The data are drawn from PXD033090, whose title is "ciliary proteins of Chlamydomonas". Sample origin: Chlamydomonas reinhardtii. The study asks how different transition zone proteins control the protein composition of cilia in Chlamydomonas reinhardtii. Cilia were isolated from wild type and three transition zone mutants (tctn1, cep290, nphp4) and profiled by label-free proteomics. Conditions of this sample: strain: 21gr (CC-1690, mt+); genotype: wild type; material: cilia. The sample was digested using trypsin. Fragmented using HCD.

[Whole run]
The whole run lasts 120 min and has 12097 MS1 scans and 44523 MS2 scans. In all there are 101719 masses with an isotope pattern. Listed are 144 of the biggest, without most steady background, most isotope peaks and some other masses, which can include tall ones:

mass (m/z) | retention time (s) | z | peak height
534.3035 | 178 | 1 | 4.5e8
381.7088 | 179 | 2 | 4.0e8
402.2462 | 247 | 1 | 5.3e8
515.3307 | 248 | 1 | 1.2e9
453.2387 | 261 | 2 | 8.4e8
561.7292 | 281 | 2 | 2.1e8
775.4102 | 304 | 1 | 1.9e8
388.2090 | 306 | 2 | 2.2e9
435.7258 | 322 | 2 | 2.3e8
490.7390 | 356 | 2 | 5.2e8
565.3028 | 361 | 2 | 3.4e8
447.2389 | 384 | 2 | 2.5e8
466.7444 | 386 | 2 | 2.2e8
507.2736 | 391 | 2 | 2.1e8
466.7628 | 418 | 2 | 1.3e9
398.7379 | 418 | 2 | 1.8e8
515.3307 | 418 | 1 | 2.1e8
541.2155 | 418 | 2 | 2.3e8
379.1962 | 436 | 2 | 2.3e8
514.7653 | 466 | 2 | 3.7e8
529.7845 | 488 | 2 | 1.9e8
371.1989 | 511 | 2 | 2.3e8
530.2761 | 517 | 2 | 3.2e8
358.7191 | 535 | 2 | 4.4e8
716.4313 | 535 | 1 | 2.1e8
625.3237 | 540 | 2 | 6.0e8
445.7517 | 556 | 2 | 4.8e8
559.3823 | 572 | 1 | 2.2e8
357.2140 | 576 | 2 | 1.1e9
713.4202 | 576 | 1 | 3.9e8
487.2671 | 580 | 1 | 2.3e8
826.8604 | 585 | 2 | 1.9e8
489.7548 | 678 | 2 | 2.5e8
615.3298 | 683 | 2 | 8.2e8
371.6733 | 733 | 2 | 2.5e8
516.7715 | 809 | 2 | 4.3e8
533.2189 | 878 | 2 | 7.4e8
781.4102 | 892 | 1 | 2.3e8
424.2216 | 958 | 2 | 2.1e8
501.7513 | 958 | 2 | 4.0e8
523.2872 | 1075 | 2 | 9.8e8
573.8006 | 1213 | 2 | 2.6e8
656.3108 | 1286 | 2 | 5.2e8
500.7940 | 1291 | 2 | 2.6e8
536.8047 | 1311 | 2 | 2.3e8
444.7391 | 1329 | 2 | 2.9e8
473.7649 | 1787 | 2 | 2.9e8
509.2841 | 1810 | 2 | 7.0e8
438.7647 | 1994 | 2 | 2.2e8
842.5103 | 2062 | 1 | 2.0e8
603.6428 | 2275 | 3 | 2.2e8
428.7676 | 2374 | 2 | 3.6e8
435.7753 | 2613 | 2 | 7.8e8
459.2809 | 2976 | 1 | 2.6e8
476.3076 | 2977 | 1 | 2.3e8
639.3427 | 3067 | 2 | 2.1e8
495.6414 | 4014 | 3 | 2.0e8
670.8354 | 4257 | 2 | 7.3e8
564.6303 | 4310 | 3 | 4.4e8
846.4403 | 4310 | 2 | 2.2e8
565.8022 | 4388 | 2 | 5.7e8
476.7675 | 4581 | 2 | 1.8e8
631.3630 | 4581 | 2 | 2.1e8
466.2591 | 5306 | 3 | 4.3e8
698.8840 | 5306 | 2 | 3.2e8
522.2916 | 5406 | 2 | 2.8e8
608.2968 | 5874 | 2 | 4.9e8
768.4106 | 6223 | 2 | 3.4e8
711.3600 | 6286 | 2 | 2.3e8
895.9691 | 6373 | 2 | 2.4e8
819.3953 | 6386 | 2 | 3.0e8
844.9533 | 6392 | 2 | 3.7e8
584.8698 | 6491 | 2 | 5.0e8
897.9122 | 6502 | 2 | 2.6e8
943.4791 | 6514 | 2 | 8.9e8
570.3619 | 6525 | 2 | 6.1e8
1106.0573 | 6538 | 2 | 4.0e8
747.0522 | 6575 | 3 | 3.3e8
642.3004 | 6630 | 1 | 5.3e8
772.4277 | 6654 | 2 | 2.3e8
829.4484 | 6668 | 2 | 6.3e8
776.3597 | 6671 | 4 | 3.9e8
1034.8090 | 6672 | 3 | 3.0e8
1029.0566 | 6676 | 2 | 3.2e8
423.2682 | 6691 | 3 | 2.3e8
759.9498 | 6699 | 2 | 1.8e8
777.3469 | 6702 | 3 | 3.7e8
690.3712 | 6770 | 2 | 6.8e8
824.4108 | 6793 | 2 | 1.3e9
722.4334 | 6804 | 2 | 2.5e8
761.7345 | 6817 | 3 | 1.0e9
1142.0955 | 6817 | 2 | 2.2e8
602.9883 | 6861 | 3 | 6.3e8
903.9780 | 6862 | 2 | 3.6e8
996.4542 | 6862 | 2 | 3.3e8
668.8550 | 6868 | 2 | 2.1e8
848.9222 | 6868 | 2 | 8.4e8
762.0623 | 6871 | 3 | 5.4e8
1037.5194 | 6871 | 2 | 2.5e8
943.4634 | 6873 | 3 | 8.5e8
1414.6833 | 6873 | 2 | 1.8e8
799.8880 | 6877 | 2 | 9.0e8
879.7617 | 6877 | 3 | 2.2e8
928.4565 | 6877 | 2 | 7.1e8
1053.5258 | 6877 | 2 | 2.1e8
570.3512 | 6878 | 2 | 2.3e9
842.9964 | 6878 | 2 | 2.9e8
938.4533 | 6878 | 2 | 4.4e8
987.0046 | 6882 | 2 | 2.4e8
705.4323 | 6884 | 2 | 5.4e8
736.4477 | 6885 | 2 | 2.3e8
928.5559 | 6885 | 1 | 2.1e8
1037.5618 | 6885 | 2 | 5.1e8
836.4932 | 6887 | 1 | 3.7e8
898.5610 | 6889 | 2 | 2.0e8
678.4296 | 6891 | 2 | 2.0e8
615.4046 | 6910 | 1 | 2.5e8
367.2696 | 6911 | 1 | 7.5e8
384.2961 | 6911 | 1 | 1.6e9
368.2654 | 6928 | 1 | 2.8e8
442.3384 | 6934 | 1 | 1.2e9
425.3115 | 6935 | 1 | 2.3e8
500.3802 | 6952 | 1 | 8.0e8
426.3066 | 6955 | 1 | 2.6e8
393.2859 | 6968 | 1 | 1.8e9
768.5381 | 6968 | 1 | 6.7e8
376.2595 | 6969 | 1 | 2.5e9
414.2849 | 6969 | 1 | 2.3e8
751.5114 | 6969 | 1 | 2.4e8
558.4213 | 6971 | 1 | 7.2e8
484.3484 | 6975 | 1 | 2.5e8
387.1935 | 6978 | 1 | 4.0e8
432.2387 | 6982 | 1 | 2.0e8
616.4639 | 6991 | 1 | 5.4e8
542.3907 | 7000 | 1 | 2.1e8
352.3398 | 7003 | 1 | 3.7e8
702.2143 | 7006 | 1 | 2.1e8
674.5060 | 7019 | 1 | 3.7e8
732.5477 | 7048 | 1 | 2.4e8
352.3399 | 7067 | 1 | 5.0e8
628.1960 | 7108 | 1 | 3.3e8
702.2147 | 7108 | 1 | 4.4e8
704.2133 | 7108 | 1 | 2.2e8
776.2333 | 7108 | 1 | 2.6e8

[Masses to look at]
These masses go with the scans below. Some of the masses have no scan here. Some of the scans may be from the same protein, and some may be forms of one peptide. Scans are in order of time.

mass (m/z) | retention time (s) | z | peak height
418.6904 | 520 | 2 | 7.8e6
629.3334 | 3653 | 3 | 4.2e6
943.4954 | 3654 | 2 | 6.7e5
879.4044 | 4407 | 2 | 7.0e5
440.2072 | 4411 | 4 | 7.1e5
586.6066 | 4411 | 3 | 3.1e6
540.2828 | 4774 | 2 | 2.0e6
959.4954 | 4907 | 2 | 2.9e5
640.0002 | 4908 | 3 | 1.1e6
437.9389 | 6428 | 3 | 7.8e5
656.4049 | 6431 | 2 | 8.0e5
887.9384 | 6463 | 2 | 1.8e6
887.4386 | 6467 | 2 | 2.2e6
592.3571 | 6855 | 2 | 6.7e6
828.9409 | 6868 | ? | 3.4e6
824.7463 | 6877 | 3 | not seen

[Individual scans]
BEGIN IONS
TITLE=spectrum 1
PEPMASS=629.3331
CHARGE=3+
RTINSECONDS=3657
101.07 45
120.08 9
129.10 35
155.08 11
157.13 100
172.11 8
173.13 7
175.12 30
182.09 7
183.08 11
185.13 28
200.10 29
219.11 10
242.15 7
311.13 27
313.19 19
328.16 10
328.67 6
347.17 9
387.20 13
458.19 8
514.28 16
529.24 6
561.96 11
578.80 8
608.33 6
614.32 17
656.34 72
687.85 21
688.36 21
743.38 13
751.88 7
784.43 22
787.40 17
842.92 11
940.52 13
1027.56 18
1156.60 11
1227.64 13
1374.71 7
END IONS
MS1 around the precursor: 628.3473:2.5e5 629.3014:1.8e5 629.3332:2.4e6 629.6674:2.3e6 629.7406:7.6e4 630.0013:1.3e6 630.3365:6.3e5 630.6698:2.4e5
Best candidate: AIQAQFAESGVKPTAPDR (near certain)
Source protein: Cilia- and flagella-associated protein 69 ARM repeats domain-containing protein (CHLRE_03g168200v5, A0A2K3DWV9)
Fragment matches:
101.07 immonium Q
120.08 immonium F
157.13 a2
172.11 int QA-CO
175.12 y1
185.13 b2
200.10 int QA
219.11 int FA
242.15 int IQ
313.19 b3
328.16 int QAQ
328.67 y6²⁺
347.17 int AQF
387.20 y3
514.28 y10²⁺
578.80 y11²⁺
614.32 y12²⁺
656.34 y6
687.85 y13²⁺
688.36 y13²⁺ 13C
743.38 y14-NH3²⁺
751.88 y14²⁺
784.43 y7
787.40 y15²⁺
842.92 y16-NH3²⁺
940.52 y9
1027.56 y10
1156.60 y11
1227.64 y12
1374.71 y13

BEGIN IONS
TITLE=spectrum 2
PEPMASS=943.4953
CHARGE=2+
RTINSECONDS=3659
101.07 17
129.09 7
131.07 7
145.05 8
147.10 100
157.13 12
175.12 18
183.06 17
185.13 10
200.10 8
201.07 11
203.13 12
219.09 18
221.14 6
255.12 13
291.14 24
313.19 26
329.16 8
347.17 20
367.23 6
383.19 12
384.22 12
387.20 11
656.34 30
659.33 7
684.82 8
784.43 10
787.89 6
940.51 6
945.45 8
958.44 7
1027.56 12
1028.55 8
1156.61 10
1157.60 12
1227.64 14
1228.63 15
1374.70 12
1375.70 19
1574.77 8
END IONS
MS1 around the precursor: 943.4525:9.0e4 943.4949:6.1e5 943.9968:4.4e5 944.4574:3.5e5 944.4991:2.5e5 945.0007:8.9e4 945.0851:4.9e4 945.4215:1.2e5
The same neutral mass as scan 1, in a different charge state and at about the same time. Recurring here: scan 1's y3, y6, y7, y9, y10, y11, y12 and y13.
Best candidate: AIQAQFAESGVKPTAPDR (near certain)
Source protein: Cilia- and flagella-associated protein 69 ARM repeats domain-containing protein (CHLRE_03g168200v5, A0A2K3DWV9)
Fragment matches:
101.07 immonium Q
157.13 a2
175.12 y1
185.13 b2
313.19 b3
347.17 int AQF
384.22 b4
387.20 y3
656.34 y6
784.43 y7
940.51 y9
1027.56 y10
1156.61 y11
1227.64 y12
1228.63 y12 13C
1374.70 y13
1375.70 y13 13C

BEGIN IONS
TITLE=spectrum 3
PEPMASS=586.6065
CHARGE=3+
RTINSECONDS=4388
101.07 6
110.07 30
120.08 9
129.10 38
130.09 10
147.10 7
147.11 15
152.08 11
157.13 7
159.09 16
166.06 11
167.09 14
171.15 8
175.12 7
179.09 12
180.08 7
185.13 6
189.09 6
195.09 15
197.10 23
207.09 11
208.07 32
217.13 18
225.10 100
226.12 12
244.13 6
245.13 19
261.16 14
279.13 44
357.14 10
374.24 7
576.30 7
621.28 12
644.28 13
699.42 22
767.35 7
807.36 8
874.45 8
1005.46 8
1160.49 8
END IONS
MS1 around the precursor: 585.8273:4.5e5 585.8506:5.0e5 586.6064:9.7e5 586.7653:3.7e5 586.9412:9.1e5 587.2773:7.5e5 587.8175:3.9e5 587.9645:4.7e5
Best candidate: SHPFFHDWQSDLNK (very likely)
Source protein: Cilia- and flagella-associated protein 69 ARM repeats domain-containing protein (CHLRE_03g168200v5, A0A2K3DWV9)
Fragment matches:
101.07 immonium Q
110.07 immonium H
120.08 immonium F
129.10 y1-H2O
130.09 y1-NH3
147.11 y1
159.09 immonium W
197.10 a2
207.09 b2-H2O
217.13 int PF-CO
225.10 b2
244.13 y2-NH3
245.13 int PF
261.16 y2
374.24 y3
576.30 y5
644.28 int PFFHD
767.35 y12²⁺
1005.46 y8

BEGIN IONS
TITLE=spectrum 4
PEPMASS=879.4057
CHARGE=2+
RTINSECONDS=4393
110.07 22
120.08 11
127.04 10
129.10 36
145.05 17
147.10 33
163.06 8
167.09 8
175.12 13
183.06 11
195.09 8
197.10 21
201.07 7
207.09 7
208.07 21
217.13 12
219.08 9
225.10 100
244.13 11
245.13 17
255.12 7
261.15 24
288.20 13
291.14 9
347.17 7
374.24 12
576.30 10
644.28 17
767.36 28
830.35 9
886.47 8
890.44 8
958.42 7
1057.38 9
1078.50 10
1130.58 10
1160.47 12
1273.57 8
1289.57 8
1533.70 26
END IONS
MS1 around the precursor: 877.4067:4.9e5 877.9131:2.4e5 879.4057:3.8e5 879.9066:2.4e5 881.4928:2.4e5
The same neutral mass as scan 3, in a different charge state and at about the same time. Recurring here: scan 3's b2, y2, y3, y5 and y12²⁺.
Best candidate: SHPFFHDWQSDLNK (very likely)
Source protein: Cilia- and flagella-associated protein 69 ARM repeats domain-containing protein (CHLRE_03g168200v5, A0A2K3DWV9)
Fragment matches:
110.07 immonium H
120.08 immonium F
129.10 y1-H2O
197.10 a2
207.09 b2-H2O
217.13 int PF-CO
225.10 b2
244.13 y2-NH3
245.13 int PF
261.15 y2
374.24 y3
576.30 y5
644.28 int PFFHD
767.36 y12²⁺
830.35 int PFFHDW
890.44 y7
1289.57 y10
1533.70 y12

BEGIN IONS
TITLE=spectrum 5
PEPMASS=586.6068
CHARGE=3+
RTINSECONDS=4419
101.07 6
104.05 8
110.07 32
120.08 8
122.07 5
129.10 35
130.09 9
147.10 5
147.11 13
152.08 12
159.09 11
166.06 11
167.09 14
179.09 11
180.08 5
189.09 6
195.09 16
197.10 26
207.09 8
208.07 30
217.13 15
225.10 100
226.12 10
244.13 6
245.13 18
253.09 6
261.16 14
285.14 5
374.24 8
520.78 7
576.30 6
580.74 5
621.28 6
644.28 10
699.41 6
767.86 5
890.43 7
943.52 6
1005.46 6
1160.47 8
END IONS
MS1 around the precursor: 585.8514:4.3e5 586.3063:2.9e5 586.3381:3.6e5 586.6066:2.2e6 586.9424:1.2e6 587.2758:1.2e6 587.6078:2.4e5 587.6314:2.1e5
The same precursor as scan 3. Shared peaks include that scan's b2, y1, y2, y3, y5 and y8.
Best candidate: SHPFFHDWQSDLNK (near certain)
Source protein: Cilia- and flagella-associated protein 69 ARM repeats domain-containing protein (CHLRE_03g168200v5, A0A2K3DWV9)
Fragment matches:
101.07 immonium Q
110.07 immonium H
120.08 immonium F
129.10 y1-H2O
130.09 y1-NH3
147.11 y1
159.09 immonium W
197.10 a2
207.09 b2-H2O
217.13 int PF-CO
225.10 b2
244.13 y2-NH3
245.13 int PF
253.09 int HD
261.16 y2
285.14 int FH
374.24 y3
576.30 y5
644.28 int PFFHD
890.43 y7
1005.46 y8

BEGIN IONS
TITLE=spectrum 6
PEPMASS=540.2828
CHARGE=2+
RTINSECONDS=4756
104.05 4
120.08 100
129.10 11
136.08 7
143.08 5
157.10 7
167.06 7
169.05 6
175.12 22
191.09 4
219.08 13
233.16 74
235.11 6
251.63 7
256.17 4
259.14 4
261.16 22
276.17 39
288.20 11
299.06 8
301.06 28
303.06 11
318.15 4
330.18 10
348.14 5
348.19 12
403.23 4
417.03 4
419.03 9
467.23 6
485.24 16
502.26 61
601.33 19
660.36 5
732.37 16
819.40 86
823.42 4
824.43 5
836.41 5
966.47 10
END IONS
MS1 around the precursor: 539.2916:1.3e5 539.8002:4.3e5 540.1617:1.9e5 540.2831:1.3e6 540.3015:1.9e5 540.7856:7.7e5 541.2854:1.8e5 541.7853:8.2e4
Best candidate: LFSMVPETR (near certain)
Source protein: Cilia- and flagella-associated protein 69 ARM repeats domain-containing protein (CHLRE_03g168200v5, A0A2K3DWV9)
Fragment matches:
104.05 immonium M
120.08 immonium F
175.12 y1
191.09 int SM-CO
219.08 int SM
233.16 a2
235.11 int FS
251.63 y4²⁺
259.14 y2-NH3
261.16 b2
276.17 y2
318.15 int SMV
330.18 b3-H2O
348.19 b3
485.24 y4-NH3
502.26 y4
601.33 y5
732.37 y6
819.40 y7
966.47 y8

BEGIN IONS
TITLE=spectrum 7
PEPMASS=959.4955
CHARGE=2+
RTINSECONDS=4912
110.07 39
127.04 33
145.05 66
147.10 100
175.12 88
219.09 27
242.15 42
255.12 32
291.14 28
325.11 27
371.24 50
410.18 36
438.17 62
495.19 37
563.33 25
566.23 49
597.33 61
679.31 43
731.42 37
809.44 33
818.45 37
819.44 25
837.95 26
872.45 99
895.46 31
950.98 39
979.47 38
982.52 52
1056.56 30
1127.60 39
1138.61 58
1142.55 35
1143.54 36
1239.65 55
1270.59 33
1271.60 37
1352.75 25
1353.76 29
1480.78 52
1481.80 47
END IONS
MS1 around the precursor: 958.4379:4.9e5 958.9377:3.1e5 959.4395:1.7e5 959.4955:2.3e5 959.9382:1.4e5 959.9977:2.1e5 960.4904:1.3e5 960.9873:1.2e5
Best candidate: AGN(+0.98)GHGALTGVGSLQPEPVR (near certain)
Source protein: Cilia- and flagella-associated protein 69 ARM repeats domain-containing protein (CHLRE_03g168200v5, A0A2K3DWV9)
Fragment matches:
110.07 immonium H
175.12 y1
242.15 int LQ
371.24 y3
410.18 a5
438.17 b5
495.19 b6
566.23 b7
597.33 y5
679.31 b8
809.44 y16²⁺
837.95 y17²⁺
872.45 b19²⁺
895.46 y18²⁺
950.98 prec-NH3²⁺
982.52 y9
1138.61 y11
1239.65 y12
1352.75 y13
1353.76 y13 13C

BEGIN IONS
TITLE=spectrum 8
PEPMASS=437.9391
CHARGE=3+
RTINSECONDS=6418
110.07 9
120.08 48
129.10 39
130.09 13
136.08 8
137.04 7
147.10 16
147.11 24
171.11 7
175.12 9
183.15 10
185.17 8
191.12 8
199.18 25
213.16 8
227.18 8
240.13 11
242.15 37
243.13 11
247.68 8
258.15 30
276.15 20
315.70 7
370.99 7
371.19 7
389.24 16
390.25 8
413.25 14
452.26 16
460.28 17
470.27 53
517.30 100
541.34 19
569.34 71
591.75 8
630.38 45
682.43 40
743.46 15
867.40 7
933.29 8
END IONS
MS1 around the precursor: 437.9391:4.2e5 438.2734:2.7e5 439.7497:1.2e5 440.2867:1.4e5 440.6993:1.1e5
Best candidate: KAGGVGVLLGALEK (near certain)
Source protein: Cilia- and flagella-associated protein 69 ARM repeats domain-containing protein (CHLRE_03g168200v5, A0A2K3DWV9)
Fragment matches:
120.08 b3-H2O²⁺
129.10 y1-H2O
130.09 y1-NH3
147.11 y1
171.11 int LG
185.17 int VL-CO
199.18 int LL-CO
213.16 int VL
227.18 int LL
240.13 b3-NH3
242.15 int LGA
243.13 int LE
258.15 y2-H2O
276.15 y2
315.70 y6²⁺
371.19 int GALE
389.24 y3
413.25 b5
452.26 b6-H2O
460.28 y4
470.27 b6
517.30 y5
541.34 a7
569.34 b7
630.38 y6
682.43 b8
743.46 y7

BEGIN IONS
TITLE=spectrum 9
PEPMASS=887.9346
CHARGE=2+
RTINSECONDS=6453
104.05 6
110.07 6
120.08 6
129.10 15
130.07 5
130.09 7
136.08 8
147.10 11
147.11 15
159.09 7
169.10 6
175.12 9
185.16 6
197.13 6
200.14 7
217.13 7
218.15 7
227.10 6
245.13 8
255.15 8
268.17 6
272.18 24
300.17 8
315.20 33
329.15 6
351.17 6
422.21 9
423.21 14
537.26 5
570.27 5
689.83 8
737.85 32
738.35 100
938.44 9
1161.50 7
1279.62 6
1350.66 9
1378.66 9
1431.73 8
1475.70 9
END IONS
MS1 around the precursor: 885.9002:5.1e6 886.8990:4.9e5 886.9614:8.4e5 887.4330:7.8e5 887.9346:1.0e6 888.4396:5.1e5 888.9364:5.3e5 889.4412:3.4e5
Best candidate: WLPPENVAYGNMSPAK at M+1 (long shot); alternatively WLPPENVAYGN(+0.98)MSPAK (long shot); alternatively WLPPEN(+0.98)VAYGNMSPAK (long shot)
Source protein: Cilia- and flagella-associated protein 69 ARM repeats domain-containing protein (CHLRE_03g168200v5, A0A2K3DWV9), if the peptide is right
Fragment matches (first sequence):
104.05 immonium M
129.10 y1-H2O
130.09 y1-NH3
136.08 immonium Y
147.11 y1
159.09 immonium W
218.15 y2
272.18 a2
300.17 b2
315.20 y3
737.85 y14²⁺
738.35 y14²⁺ 13C
938.44 y9

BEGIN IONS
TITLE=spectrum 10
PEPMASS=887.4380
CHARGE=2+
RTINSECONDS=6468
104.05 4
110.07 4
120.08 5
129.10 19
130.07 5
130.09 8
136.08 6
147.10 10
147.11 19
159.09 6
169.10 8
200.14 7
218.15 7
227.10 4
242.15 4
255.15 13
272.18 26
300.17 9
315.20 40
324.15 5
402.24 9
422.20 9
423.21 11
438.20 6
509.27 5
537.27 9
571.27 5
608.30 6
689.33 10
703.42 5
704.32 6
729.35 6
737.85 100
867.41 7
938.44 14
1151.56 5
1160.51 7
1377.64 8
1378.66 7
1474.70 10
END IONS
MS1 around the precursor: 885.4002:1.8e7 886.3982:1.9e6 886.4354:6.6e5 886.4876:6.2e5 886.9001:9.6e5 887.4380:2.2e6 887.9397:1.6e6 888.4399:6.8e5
Best candidate: WLPPENVAYGNMSPAK (near certain)
Source protein: Cilia- and flagella-associated protein 69 ARM repeats domain-containing protein (CHLRE_03g168200v5, A0A2K3DWV9)
Fragment matches:
104.05 immonium M
129.10 y1-H2O
130.09 y1-NH3
136.08 immonium Y
147.11 y1
159.09 immonium W
169.10 int PA
218.15 y2
227.10 int PE
272.18 a2
300.17 b2
315.20 y3
402.24 y4
438.20 int PPEN
537.27 int PPENV
608.30 int PPENVA
689.33 y13²⁺
729.35 y14-NH3²⁺
737.85 y14²⁺
867.41 y8
938.44 y9
1151.56 y11
1377.64 y13
1474.70 y14

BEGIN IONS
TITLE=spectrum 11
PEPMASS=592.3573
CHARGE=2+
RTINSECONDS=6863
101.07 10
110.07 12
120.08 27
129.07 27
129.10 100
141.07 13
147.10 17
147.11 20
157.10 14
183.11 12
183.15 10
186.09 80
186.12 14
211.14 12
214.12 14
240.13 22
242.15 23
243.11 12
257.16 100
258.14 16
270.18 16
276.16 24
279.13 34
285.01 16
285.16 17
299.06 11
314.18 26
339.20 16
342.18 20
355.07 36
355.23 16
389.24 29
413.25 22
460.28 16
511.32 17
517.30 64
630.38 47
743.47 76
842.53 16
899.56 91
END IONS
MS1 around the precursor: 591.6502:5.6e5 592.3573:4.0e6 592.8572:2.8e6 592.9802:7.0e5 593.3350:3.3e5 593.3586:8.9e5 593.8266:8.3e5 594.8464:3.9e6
Against scan 8, the neutral mass is about 128.10 Da lighter. Recurring here: scan 8's y1, y2, y3, y4, y5, y6 and y7. Moved by the same mass: that scan's b5 to 285.16 (b4 here), b6 to 342.18 (b5 here).
Best candidate: AGGVGVLLGALEK (near certain)
Source protein: Cilia- and flagella-associated protein 69 ARM repeats domain-containing protein (CHLRE_03g168200v5, A0A2K3DWV9)
Fragment matches:
101.07 a2
129.07 b2
129.10 y1-H2O
147.11 y1
157.10 int GV
186.09 b3
214.12 int GGV
242.15 int LGA
257.16 a4
258.14 y2-H2O
270.18 int GVL
276.16 y2
285.16 b4
314.18 a5
342.18 b5
355.23 int LLGA
389.24 y3
460.28 y4
517.30 y5
630.38 y6
743.47 y7
842.53 y8
899.56 y9

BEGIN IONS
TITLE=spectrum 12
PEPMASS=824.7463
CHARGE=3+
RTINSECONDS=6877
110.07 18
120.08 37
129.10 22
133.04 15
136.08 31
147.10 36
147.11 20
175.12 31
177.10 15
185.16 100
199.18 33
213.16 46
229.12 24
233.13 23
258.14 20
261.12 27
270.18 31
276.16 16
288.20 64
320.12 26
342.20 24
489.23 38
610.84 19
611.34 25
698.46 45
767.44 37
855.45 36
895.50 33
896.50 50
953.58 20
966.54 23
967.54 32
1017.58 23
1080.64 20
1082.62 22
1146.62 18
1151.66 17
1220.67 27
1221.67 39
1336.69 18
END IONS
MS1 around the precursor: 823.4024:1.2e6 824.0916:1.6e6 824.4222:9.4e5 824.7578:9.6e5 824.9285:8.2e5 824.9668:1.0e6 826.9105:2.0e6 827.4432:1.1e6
Best candidate: VLGFDAC(+57.02)PYLDPADHAVLAAVEK at M+1 (toss-up)
Source protein: Cilia- and flagella-associated protein 69 ARM repeats domain-containing protein (CHLRE_03g168200v5, A0A2K3DWV9), if the peptide is right
Fragment matches:
110.07 immonium H
120.08 immonium F
129.10 y1-H2O
133.04 immonium C(cam)
136.08 immonium Y
147.11 y1
185.16 a2
213.16 b2
258.14 y2-H2O
270.18 b3
276.16 y2
320.12 int GFD
489.23 int PYLD
610.84 y12²⁺
611.34 y12²⁺ 13C
1220.67 y12
1221.67 y12 13C

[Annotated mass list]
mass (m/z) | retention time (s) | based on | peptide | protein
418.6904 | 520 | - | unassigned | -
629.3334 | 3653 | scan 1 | AIQAQFAESGVKPTAPDR | Cilia- and flagella-associated protein 69 ARM repeats domain-containing protein (A0A2K3DWV9)
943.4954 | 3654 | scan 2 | AIQAQFAESGVKPTAPDR | Cilia- and flagella-associated protein 69 ARM repeats domain-containing protein (A0A2K3DWV9)
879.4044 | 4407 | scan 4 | SHPFFHDWQSDLNK | Cilia- and flagella-associated protein 69 ARM repeats domain-containing protein (A0A2K3DWV9)
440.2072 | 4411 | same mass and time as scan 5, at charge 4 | SHPFFHDWQSDLNK | Cilia- and flagella-associated protein 69 ARM repeats domain-containing protein (A0A2K3DWV9)
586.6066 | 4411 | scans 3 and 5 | SHPFFHDWQSDLNK | Cilia- and flagella-associated protein 69 ARM repeats domain-containing protein (A0A2K3DWV9)
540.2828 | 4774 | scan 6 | LFSMVPETR | Cilia- and flagella-associated protein 69 ARM repeats domain-containing protein (A0A2K3DWV9)
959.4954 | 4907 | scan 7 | AGN(+0.98)GHGALTGVGSLQPEPVR | Cilia- and flagella-associated protein 69 ARM repeats domain-containing protein (A0A2K3DWV9)
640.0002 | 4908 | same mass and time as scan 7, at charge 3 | AGN(+0.98)GHGALTGVGSLQPEPVR | Cilia- and flagella-associated protein 69 ARM repeats domain-containing protein (A0A2K3DWV9)
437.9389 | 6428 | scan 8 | KAGGVGVLLGALEK | Cilia- and flagella-associated protein 69 ARM repeats domain-containing protein (A0A2K3DWV9)
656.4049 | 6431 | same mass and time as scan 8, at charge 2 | KAGGVGVLLGALEK | Cilia- and flagella-associated protein 69 ARM repeats domain-containing protein (A0A2K3DWV9)
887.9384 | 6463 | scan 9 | WLPPENVAYGNMSPAK at M+1 (only a guess) | Cilia- and flagella-associated protein 69 ARM repeats domain-containing protein (A0A2K3DWV9), if the peptide is right
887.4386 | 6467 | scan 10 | WLPPENVAYGNMSPAK | Cilia- and flagella-associated protein 69 ARM repeats domain-containing protein (A0A2K3DWV9)
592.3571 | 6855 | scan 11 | AGGVGVLLGALEK | Cilia- and flagella-associated protein 69 ARM repeats domain-containing protein (A0A2K3DWV9)
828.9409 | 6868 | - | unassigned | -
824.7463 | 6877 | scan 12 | VLGFDAC(+57.02)PYLDPADHAVLAAVEK at M+1 (uncertain) | Cilia- and flagella-associated protein 69 ARM repeats domain-containing protein (A0A2K3DWV9), if the peptide is right

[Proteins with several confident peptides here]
- Scans 1, 2, 3, 4, 5, 6, 7, 8, 10 and 11: 7 peptides of Cilia- and flagella-associated protein 69 ARM repeats domain-containing protein (CHLRE_03g168200v5, A0A2K3DWV9). These scans cover residues 688-696, 733-752, 775-788, 859-872, 915-930 and 990-1007 of its 1102 residues. Scans 9 and 12 may belong here too.